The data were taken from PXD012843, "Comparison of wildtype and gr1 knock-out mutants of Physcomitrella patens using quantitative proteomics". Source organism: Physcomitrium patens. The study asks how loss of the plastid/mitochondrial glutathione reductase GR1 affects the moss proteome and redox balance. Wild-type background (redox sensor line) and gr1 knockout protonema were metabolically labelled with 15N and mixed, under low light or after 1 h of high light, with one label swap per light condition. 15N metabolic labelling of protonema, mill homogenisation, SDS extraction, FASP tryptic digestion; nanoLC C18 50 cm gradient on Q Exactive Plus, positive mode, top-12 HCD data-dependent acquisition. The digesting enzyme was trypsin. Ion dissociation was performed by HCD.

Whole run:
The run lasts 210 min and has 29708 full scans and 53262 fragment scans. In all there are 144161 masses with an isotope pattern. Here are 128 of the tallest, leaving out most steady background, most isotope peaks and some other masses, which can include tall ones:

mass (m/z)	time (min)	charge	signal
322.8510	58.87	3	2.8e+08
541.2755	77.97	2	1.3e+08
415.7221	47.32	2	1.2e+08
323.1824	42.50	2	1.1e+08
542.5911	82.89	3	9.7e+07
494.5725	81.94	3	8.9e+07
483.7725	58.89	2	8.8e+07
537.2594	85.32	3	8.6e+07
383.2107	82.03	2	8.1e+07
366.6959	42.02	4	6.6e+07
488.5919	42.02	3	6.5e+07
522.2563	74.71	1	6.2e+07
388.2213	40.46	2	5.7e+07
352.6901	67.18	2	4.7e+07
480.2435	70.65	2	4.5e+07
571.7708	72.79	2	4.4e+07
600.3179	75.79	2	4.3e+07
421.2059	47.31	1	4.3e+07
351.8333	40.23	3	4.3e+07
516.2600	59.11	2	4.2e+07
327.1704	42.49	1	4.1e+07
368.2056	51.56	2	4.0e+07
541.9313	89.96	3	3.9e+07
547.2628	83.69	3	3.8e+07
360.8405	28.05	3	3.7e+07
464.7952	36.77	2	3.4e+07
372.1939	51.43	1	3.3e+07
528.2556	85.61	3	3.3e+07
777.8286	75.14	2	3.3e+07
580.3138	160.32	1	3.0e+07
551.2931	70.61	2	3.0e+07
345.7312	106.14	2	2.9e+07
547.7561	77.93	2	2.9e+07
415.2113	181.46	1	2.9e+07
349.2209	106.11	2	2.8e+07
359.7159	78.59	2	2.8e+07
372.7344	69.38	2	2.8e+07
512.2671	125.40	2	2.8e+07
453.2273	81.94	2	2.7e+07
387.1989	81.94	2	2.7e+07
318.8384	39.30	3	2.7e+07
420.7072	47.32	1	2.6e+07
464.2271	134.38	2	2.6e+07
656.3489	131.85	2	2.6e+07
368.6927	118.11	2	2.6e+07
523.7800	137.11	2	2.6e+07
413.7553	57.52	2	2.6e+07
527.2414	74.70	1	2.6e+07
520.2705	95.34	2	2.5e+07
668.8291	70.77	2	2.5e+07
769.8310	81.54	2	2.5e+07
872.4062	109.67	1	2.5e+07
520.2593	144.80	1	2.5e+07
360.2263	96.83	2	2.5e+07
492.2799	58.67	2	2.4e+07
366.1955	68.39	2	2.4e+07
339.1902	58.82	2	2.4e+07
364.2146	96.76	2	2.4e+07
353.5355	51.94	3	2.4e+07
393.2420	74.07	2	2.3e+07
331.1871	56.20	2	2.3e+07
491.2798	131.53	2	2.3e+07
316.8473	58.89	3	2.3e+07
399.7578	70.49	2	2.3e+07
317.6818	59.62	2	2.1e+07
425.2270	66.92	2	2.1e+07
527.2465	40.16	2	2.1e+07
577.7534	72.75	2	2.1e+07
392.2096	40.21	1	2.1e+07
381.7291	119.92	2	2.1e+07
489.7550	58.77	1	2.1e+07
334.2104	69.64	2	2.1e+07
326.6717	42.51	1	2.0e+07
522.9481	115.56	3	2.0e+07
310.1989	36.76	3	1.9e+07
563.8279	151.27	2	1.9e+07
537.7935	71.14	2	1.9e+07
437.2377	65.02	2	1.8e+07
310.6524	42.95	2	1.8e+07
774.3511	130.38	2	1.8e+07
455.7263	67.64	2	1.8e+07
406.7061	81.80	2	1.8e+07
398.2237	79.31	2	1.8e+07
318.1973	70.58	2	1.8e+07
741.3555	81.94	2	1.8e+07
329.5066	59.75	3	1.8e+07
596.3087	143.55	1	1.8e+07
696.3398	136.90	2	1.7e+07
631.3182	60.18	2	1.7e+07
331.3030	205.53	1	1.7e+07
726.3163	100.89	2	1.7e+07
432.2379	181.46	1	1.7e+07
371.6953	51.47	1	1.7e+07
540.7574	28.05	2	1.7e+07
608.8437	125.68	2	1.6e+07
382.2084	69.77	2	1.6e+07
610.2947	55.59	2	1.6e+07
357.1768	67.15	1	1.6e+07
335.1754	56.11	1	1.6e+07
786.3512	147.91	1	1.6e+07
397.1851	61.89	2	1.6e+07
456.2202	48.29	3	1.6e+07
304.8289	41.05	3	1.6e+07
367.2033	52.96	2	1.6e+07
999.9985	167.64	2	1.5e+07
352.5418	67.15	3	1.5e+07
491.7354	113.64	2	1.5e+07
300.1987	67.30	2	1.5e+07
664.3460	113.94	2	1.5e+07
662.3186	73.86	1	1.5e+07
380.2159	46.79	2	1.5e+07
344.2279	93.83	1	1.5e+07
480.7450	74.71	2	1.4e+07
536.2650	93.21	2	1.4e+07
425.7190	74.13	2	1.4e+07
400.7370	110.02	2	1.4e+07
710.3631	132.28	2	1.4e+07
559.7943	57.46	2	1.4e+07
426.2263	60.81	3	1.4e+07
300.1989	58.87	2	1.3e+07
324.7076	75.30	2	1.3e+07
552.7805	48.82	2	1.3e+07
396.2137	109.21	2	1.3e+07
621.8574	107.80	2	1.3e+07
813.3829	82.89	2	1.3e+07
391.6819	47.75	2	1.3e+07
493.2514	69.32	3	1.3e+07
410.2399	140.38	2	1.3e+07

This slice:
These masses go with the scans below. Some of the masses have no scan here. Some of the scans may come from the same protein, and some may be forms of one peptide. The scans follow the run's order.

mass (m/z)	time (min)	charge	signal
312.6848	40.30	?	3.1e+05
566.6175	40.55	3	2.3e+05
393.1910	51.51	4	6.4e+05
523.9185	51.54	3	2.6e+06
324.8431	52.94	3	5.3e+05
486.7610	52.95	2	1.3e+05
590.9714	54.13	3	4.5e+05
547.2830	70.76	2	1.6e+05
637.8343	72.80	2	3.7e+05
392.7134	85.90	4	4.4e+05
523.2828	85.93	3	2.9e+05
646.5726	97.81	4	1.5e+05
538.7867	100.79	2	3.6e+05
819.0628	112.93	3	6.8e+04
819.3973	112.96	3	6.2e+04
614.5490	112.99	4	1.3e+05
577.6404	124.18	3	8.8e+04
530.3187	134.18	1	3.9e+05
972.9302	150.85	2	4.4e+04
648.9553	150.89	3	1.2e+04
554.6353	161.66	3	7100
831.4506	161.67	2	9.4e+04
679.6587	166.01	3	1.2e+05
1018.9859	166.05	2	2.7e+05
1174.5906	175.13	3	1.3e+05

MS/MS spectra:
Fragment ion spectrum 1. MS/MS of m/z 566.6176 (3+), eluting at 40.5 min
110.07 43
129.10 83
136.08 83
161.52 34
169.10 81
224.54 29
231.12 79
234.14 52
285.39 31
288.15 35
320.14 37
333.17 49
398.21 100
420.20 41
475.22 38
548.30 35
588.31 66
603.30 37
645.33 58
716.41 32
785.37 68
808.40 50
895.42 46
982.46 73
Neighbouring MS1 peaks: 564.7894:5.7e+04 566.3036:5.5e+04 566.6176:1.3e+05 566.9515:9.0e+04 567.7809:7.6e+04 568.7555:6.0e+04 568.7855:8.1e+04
Candidate: KHAEHISSYGLGNER
How sure: near certain
Marked peaks:
| m/z | ion |
|---|---|
| 110.07 | immonium H |
| 136.08 | immonium Y |
| 288.15 | internal ISS |
| 475.22 | y4 |
| 588.31 | y5 |
| 603.30 | b5 |
| 645.33 | y6 |
| 785.37 | y14^2+ |
| 808.40 | y7 |
| 895.42 | y8 |
| 982.46 | y9 |

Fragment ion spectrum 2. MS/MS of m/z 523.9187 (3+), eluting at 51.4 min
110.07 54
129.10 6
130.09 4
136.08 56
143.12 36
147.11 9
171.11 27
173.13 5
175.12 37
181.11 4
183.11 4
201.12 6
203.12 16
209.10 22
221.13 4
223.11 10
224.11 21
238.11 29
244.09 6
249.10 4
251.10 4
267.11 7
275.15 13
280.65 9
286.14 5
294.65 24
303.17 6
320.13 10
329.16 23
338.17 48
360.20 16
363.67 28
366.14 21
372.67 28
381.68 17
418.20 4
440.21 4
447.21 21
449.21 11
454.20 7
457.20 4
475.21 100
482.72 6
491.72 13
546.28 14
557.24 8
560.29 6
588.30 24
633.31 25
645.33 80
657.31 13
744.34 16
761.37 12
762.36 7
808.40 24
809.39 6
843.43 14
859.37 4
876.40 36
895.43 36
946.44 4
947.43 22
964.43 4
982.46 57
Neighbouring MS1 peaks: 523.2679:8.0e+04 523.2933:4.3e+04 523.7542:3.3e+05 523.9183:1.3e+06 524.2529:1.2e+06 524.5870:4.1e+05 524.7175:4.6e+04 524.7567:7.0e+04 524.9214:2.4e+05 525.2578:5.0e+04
Relative to scan 1, this peptide measures about 128.10 Da lighter. Recurring here: scan 1's y5, y6, y7, y8 and y9. Moved by the same mass: that scan's b5 to 475.21 (b4 here).
Candidate: HAEHISSYGLGNER
How sure: near certain
Marked peaks:
| m/z | ion |
|---|---|
| 110.07 | immonium H |
| 136.08 | immonium Y |
| 143.12 | internal GL-CO |
| 171.11 | internal GL |
| 173.13 | internal IS-CO |
| 175.12 | y1 |
| 181.11 | a2 |
| 183.11 | internal IS-H2O |
| 201.12 | internal IS |
| 209.10 | b2 |
| 223.11 | internal SY-CO |
| 238.11 | b4^2+ |
| 244.09 | internal NE |
| 249.10 | internal EH-H2O |
| 251.10 | internal SY |
| 267.11 | internal EH |
| 294.65 | b5^2+ |
| 320.13 | b3-H2O |
| 329.16 | b6-H2O^2+ |
| 338.17 | b6^2+ |
| 372.67 | b7-H2O^2+ |
| 381.68 | b7^2+ |
| 418.20 | y3 |
| 447.21 | a4 |
| 454.20 | b8-H2O^2+ |
| 457.20 | b4-H2O |
| 475.21 | b4 |
| 482.72 | b9-H2O^2+ |
| 491.72 | b9^2+ |
| 588.30 | y5 |
| 645.33 | y6 |
| 657.31 | b6-H2O |
| 744.34 | b7-H2O |
| 762.36 | b7 |
| 808.40 | y7 |
| 895.43 | y8 |
| 964.43 | b9-H2O |
| 982.46 | y9 |

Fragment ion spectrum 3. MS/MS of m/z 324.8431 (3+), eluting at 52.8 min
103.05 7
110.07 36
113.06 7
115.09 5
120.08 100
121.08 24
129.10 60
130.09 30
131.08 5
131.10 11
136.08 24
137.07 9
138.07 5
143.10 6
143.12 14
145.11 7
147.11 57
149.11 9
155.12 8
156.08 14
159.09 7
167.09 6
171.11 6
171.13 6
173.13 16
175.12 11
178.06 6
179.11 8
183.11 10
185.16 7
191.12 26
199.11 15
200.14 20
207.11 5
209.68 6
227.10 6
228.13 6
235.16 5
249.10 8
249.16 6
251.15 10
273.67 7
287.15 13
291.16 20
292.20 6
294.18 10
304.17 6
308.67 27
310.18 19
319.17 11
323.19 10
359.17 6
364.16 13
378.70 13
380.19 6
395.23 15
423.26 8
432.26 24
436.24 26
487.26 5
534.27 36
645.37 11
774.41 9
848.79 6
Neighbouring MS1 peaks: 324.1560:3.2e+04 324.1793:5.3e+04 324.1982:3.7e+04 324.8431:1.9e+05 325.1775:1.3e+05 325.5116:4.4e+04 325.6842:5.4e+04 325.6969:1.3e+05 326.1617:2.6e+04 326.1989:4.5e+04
Candidate: TPEHLTFK
How sure: near certain
Marked peaks:
| m/z | ion |
|---|---|
| 110.07 | immonium H |
| 120.08 | immonium F |
| 129.10 | y1-H2O |
| 130.09 | y1-NH3 |
| 147.11 | y1 |
| 171.11 | a2 |
| 199.11 | b2 |
| 291.16 | y7^3+ |
| 294.18 | y2 |
| 323.19 | y5^2+ |
| 364.16 | internal PEH |
| 378.70 | y6-H2O^2+ |
| 395.23 | y3 |
| 436.24 | y7^2+ |
| 645.37 | y5 |
| 774.41 | y6 |

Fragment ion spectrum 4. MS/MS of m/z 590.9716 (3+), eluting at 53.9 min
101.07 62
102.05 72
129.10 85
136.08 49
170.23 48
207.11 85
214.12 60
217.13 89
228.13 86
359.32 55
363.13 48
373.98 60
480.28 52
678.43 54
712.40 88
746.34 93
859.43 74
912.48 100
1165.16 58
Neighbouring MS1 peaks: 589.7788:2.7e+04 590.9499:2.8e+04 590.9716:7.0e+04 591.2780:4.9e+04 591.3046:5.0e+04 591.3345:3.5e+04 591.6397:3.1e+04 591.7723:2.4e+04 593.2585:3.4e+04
Candidate: KVQEVQEAINENNQK
How sure: toss-up
Marked peaks:
| m/z | ion |
|---|---|
| 101.07 | immonium Q |
| 102.05 | immonium E |
| 129.10 | y1-H2O |
| 712.40 | b6 |
| 746.34 | y6 |
| 859.43 | y7 |
| 912.48 | b8 |

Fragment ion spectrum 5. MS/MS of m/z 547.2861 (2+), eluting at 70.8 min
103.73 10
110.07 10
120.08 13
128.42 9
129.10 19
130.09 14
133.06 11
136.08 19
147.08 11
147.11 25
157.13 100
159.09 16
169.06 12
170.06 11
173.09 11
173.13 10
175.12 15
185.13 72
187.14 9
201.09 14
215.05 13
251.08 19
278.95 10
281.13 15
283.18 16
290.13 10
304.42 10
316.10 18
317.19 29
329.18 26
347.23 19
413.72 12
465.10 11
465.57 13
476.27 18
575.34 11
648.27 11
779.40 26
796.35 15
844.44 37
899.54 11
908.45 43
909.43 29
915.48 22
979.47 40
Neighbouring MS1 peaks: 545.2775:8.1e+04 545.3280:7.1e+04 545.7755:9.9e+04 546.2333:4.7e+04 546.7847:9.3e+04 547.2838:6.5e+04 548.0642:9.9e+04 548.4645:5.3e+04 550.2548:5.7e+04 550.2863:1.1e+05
Candidate: IAEGM(ox)VESLK at M+1
How sure: near certain
Marked peaks:
| m/z | ion |
|---|---|
| 129.10 | y1-H2O |
| 130.09 | y1-NH3 |
| 147.11 | y1 |
| 157.13 | a2 |
| 173.09 | internal AE-CO |
| 185.13 | b2 |
| 201.09 | internal AE |
| 347.23 | y3 |
| 476.27 | y4 |
| 575.34 | y5 |
| 779.40 | y7 |
| 844.44 | y8-CH4SO |
| 908.45 | y8 |
| 915.48 | y9-CH4SO |
| 979.47 | y9 |

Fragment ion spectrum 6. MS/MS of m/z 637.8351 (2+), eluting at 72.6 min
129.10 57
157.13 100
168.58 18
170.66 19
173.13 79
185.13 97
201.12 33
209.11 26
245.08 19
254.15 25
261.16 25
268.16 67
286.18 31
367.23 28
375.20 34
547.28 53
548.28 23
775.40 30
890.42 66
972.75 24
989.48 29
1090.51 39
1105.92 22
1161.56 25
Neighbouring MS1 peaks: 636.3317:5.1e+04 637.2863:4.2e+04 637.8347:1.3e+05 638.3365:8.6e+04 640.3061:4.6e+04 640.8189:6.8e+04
Candidate: LATVDEVTANKN
How sure: near certain
Marked peaks:
| m/z | ion |
|---|---|
| 157.13 | a2 |
| 173.13 | internal TV-CO |
| 185.13 | b2 |
| 201.12 | internal TV |
| 245.08 | internal DE |
| 261.16 | y2 |
| 268.16 | b3-H2O |
| 286.18 | b3 |
| 367.23 | b4-H2O |
| 375.20 | y3 |
| 547.28 | y5 |
| 775.40 | y7 |
| 890.42 | y8 |
| 989.48 | y9 |
| 1161.56 | y11 |

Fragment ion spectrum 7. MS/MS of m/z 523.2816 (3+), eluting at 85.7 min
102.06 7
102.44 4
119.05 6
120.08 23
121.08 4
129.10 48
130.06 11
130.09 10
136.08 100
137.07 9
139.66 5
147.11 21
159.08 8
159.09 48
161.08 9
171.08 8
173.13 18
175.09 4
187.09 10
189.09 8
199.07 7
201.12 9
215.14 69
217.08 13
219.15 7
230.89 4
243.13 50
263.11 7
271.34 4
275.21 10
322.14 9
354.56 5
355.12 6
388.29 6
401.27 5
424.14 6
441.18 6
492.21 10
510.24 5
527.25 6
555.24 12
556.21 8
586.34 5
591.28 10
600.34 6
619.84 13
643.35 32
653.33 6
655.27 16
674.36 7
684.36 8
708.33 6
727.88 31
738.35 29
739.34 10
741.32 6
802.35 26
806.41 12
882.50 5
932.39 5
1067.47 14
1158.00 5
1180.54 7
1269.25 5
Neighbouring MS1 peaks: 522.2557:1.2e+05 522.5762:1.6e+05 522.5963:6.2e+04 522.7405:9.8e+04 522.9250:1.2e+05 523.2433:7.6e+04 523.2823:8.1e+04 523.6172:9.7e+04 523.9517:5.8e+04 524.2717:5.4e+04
Candidate: ISELQDHIEDLKK
How sure: near certain
Marked peaks:
| m/z | ion |
|---|---|
| 102.06 | immonium E |
| 129.10 | y1-H2O |
| 130.09 | y1-NH3 |
| 147.11 | y1 |
| 173.13 | a2 |
| 201.12 | b2 |
| 275.21 | y2 |
| 388.29 | y3 |
| 619.84 | y10^2+ |
| 684.36 | y11^2+ |
| 727.88 | y12^2+ |
| 882.50 | y7 |
| 1180.54 | b10 |

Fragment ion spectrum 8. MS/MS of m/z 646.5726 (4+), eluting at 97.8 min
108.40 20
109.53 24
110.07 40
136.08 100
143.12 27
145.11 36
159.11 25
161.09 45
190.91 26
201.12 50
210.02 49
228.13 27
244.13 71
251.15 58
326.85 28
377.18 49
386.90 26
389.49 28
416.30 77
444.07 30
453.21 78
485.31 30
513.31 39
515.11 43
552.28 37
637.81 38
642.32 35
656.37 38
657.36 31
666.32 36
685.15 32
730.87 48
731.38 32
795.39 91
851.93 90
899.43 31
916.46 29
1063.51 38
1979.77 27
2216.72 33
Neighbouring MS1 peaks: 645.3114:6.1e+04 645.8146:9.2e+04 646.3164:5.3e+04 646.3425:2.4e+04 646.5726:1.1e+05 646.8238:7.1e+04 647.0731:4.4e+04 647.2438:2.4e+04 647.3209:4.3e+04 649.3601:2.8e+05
Candidate: HLSDVNSQLEGERDTEELDLRK
How sure: very likely
Marked peaks:
| m/z | ion |
|---|---|
| 110.07 | immonium H |
| 251.15 | b2 |
| 377.18 | b7^2+ |
| 416.30 | y3 |
| 453.21 | b4 |
| 552.28 | b5 |
| 642.32 | precursor-NH3^4+ |
| 666.32 | b6 |
| 730.87 | y12^2+ |
| 795.39 | y13^2+ |
| 851.93 | y14^2+ |

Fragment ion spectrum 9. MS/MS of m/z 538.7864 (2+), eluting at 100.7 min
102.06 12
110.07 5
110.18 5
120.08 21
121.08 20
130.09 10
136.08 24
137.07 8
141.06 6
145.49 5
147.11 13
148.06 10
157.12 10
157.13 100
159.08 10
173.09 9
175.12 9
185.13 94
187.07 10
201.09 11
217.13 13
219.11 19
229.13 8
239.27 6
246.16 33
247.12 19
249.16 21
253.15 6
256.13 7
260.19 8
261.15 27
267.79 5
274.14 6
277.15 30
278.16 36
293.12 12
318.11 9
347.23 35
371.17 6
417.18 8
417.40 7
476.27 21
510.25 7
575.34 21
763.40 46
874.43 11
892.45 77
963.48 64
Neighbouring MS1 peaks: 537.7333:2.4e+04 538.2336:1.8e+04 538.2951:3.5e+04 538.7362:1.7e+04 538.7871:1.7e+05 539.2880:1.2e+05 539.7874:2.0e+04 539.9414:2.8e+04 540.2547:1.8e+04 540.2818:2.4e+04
Candidate: IAEGMVESLK
How sure: near certain
Marked peaks:
| m/z | ion |
|---|---|
| 102.06 | immonium E |
| 130.09 | y1-NH3 |
| 147.11 | y1 |
| 157.13 | a2 |
| 159.08 | internal EG-CO |
| 173.09 | internal AE-CO |
| 185.13 | b2 |
| 187.07 | internal EG |
| 201.09 | internal AE |
| 260.19 | y2 |
| 318.11 | internal EGM |
| 347.23 | y3 |
| 417.18 | internal EGMV |
| 476.27 | y4 |
| 575.34 | y5 |
| 763.40 | y7 |
| 874.43 | y8-H2O |
| 892.45 | y8 |
| 963.48 | y9 |

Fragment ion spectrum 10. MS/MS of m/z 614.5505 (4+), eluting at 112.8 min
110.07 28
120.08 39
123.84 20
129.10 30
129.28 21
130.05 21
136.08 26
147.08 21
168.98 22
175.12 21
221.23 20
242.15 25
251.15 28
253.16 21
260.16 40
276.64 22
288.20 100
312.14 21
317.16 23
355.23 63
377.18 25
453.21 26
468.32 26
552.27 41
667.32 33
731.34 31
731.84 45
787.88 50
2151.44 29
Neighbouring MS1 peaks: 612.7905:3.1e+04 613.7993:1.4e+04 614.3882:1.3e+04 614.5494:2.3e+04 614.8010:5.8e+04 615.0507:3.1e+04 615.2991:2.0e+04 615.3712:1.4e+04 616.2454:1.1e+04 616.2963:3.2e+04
Compared with scan 8, the neutral mass is about 128.09 Da lighter. Shared peaks include that scan's b2, b4, b5 and b7^2+. Moved by the same mass, divided by the ion's charge: that scan's y3 to 288.20 (y2 here), y13^2+ to 731.34 (y12^2+ here), y14^2+ to 787.88 (y13^2+ here).
Candidate: HLSDVNSQLEGERDTEELDLR
How sure: very likely
Marked peaks:
| m/z | ion |
|---|---|
| 110.07 | immonium H |
| 175.12 | y1 |
| 242.15 | internal QL |
| 251.15 | b2 |
| 276.64 | b5^2+ |
| 288.20 | y2 |
| 377.18 | b7^2+ |
| 453.21 | b4 |
| 552.27 | b5 |
| 731.34 | y12^2+ |
| 731.84 | y12^2+ iso1 |
| 787.88 | y13^2+ |

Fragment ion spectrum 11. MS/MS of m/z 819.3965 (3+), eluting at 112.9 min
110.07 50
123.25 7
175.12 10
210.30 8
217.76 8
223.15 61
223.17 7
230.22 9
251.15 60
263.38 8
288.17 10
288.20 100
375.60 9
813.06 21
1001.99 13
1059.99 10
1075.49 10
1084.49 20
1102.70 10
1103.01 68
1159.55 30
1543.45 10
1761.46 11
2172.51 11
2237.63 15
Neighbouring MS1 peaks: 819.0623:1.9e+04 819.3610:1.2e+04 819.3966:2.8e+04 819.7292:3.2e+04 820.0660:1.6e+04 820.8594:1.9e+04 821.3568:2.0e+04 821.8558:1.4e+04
Candidate: HLSDVNSQLEGERDTEELDLR at M+1
How sure: very likely
Marked peaks:
| m/z | ion |
|---|---|
| 110.07 | immonium H |
| 175.12 | y1 |
| 223.15 | a2 |
| 251.15 | b2 |
| 288.20 | y2 |
| 813.06 | precursor-H2O^3+ |
| 1001.99 | y17^2+ |
| 1075.49 | b19-H2O^2+ |
| 1084.49 | b19^2+ |
| 1103.01 | y19^2+ |
| 1159.55 | y20^2+ |

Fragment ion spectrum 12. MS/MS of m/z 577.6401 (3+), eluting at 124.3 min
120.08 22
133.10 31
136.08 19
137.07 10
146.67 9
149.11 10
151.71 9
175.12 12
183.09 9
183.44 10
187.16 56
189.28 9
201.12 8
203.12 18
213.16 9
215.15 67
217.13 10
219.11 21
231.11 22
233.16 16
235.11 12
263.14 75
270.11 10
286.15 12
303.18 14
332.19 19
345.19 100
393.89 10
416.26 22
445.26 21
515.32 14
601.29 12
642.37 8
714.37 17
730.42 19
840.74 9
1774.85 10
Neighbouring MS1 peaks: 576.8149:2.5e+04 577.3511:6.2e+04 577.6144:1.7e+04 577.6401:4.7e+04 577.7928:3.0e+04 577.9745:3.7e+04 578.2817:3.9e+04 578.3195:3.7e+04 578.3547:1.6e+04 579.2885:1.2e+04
Candidate: SLRDELTGETNVLQR
How sure: near certain
Marked peaks:
| m/z | ion |
|---|---|
| 175.12 | y1 |
| 201.12 | b2 |
| 286.15 | y2-NH3 |
| 303.18 | y2 |
| 416.26 | y3 |
| 515.32 | y4 |
| 601.29 | b5 |
| 714.37 | b6 |
| 730.42 | y6 |

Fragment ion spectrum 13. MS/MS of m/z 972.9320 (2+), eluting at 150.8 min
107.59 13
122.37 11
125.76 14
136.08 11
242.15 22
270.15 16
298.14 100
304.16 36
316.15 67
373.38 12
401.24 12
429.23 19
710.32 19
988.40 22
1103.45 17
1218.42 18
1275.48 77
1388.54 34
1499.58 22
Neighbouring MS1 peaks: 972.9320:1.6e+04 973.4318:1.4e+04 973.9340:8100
Candidate: DSLIQLGDDYDQYDER
How sure: near certain
Marked peaks:
| m/z | ion |
|---|---|
| 136.08 | immonium Y |
| 242.15 | internal IQ |
| 298.14 | b3-H2O |
| 304.16 | y2 |
| 316.15 | b3 |
| 401.24 | a4 |
| 429.23 | b4 |
| 710.32 | y5 |
| 988.40 | y7 |
| 1103.45 | y8 |
| 1275.48 | y10 |
| 1388.54 | y11 |
| 1499.58 | y12-NH3 |

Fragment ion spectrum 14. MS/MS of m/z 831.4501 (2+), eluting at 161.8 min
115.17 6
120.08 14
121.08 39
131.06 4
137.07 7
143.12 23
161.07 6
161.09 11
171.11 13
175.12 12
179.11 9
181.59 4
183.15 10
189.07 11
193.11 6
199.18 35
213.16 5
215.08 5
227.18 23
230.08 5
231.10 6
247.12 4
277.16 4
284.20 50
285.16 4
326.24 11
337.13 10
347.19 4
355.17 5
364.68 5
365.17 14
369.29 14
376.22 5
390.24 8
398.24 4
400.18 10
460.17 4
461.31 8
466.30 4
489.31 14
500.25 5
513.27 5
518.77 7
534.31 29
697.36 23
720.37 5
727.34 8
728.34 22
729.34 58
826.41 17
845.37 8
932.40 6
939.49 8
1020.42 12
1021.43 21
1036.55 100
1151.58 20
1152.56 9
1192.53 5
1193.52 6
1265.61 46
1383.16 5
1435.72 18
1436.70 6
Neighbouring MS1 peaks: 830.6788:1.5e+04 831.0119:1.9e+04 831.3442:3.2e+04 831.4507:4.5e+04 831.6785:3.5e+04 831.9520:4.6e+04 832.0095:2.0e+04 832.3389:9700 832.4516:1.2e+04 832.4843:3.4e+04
Candidate: LLGINDPIEYPVYR
How sure: near certain
Marked peaks:
| m/z | ion |
|---|---|
| 143.12 | internal LG-CO |
| 171.11 | internal LG |
| 175.12 | y1 |
| 199.18 | a2 |
| 227.18 | b2 |
| 230.08 | internal ND |
| 284.20 | b3 |
| 285.16 | internal GIN |
| 398.24 | internal LGIN |
| 400.18 | internal GIND |
| 518.77 | y8^2+ |
| 534.31 | y4 |
| 697.36 | y5 |
| 826.41 | y6 |
| 939.49 | y7 |
| 1036.55 | y8 |
| 1151.58 | y9 |
| 1265.61 | y10 |
| 1435.72 | y12 |

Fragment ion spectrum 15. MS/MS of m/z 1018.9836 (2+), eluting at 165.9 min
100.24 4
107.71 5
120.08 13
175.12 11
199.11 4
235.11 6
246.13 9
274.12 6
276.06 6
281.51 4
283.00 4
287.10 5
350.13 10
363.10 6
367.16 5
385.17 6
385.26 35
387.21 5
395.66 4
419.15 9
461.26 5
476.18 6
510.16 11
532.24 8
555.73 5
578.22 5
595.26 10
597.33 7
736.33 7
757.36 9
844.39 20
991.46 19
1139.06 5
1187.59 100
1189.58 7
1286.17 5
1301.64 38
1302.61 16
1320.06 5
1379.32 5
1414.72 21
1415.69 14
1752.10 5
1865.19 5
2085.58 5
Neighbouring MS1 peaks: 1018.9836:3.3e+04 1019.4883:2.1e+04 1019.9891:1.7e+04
Candidate: FSDC(cam)ILNPVFSC(cam)PDPIR
How sure: near certain
Marked peaks:
| m/z | ion |
|---|---|
| 120.08 | immonium F |
| 175.12 | y1 |
| 235.11 | b2 |
| 246.13 | internal C(cam)I-CO |
| 274.12 | internal C(cam)I |
| 276.06 | internal DC(cam) |
| 350.13 | b3 |
| 363.10 | internal SDC(cam) |
| 385.26 | y3 |
| 387.21 | internal C(cam)IL |
| 476.18 | internal SDC(cam)I |
| 510.16 | b4 |
| 597.33 | y5 |
| 736.33 | b6 |
| 757.36 | y6 |
| 844.39 | y7 |
| 991.46 | y8 |
| 1187.59 | y10 |
| 1301.64 | y11 |
| 1414.72 | y12 |

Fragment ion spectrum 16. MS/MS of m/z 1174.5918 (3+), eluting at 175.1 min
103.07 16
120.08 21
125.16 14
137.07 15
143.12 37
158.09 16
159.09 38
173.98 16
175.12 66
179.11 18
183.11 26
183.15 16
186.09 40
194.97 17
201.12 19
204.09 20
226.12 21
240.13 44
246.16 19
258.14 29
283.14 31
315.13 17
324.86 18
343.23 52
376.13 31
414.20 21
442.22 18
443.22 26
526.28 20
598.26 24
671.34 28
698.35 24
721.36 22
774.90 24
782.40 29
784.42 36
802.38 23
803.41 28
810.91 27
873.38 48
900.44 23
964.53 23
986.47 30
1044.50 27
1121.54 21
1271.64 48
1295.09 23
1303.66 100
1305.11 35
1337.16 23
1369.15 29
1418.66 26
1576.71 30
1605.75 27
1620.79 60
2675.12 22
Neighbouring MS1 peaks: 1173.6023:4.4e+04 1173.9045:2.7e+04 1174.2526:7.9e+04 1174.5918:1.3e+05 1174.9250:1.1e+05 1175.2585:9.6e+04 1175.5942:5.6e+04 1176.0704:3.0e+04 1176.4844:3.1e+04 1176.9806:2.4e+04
Candidate: ISGINAEVMPGQWEFQIGPAGPLEVGDHVM(ox)VAR at M+1
How sure: very likely
Marked peaks:
| m/z | ion |
|---|---|
| 120.08 | immonium F |
| 158.09 | y1-NH3 |
| 159.09 | immonium W |
| 175.12 | y1 |
| 183.11 | b2-H2O |
| 201.12 | b2 |
| 226.12 | internal GPA |
| 240.13 | b3-H2O |
| 246.16 | y2 |
| 258.14 | b3 |
| 283.14 | internal PGQ |
| 315.13 | internal NAE |
| 414.20 | internal NAEV |
| 598.26 | internal PGQWE |
| 698.35 | y13^2+ |
| 782.40 | y15^2+ |
| 784.42 | b8 |
| 810.91 | y16^2+ |
| 900.44 | y8 |
| 1271.64 | y24-CH4SO^2+ |
| 1303.66 | y24^2+ |
| 1337.16 | y25-CH4SO^2+ |
| 1369.15 | y25^2+ |
| 1620.79 | y16 |

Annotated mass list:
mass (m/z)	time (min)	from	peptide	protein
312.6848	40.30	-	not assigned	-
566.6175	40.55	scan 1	KHAEHISSYGLGNER	a variant or close relative of glutamine synthetase (A0A2K1IW52)
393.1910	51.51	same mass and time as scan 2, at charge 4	HAEHISSYGLGNER	a variant or close relative of glutamine synthetase (A0A2K1IW52)
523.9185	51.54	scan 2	HAEHISSYGLGNER	a variant or close relative of glutamine synthetase (A0A2K1IW52)
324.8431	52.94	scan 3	TPEHLTFK	Uncharacterized protein (A0A2K1J972)
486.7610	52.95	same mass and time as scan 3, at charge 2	TPEHLTFK	Uncharacterized protein (A0A2K1J972)
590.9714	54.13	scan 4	KVQEVQEAINENNQK (uncertain)	Uncharacterized protein (A0A2K1J972), if the peptide is right
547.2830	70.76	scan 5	IAEGM(ox)VESLK at M+1	Uncharacterized protein (A0A2K1J972)
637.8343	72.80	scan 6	LATVDEVTANKN	Uncharacterized protein (A0A2K1J972)
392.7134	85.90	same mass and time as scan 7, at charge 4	ISELQDHIEDLKK	Uncharacterized protein (A0A2K1J972)
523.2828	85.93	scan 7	ISELQDHIEDLKK	Uncharacterized protein (A0A2K1J972)
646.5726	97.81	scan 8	HLSDVNSQLEGERDTEELDLRK	Uncharacterized protein (A0A2K1J972)
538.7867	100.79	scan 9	IAEGMVESLK	Uncharacterized protein (A0A2K1J972)
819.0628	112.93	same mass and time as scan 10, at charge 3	HLSDVNSQLEGERDTEELDLR	Uncharacterized protein (A0A2K1J972)
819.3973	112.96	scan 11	HLSDVNSQLEGERDTEELDLR at M+1	Uncharacterized protein (A0A2K1J972)
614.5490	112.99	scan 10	HLSDVNSQLEGERDTEELDLR	Uncharacterized protein (A0A2K1J972)
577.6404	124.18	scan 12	SLRDELTGETNVLQR	Uncharacterized protein (A0A2K1J972)
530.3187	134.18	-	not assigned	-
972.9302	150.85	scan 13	DSLIQLGDDYDQYDER	Uncharacterized protein (A0A2K1J972)
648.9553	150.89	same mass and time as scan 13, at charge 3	DSLIQLGDDYDQYDER	Uncharacterized protein (A0A2K1J972)
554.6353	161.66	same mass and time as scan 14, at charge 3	LLGINDPIEYPVYR	Uncharacterized protein (A0A2K1J972)
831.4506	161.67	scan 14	LLGINDPIEYPVYR	Uncharacterized protein (A0A2K1J972)
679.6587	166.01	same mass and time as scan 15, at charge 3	FSDC(cam)ILNPVFSC(cam)PDPIR	a variant or close relative of glutamine synthetase (A0A2K1IW52)
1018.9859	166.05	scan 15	FSDC(cam)ILNPVFSC(cam)PDPIR	a variant or close relative of glutamine synthetase (A0A2K1IW52)
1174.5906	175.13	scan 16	ISGINAEVMPGQWEFQIGPAGPLEVGDHVM(ox)VAR at M+1	a variant or close relative of glutamine synthetase (A0A2K1IW52)

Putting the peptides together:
- Scans 1, 2, 15 and 16: 4 peptides of glutamine synthetase (LOC112273274, A0A2K1IW52) or of its close relatives.
- Scans 3, 5, 6, 7, 8, 9, 10, 11, 12, 13 and 14: 9 peptides of Uncharacterized protein (LOC112293626, A0A2K1J972). These scans cover residues 63-72, 102-123, 138-150, 200-214, 290-305 and 390-423 of its 467 residues. Scan 4 may belong here too.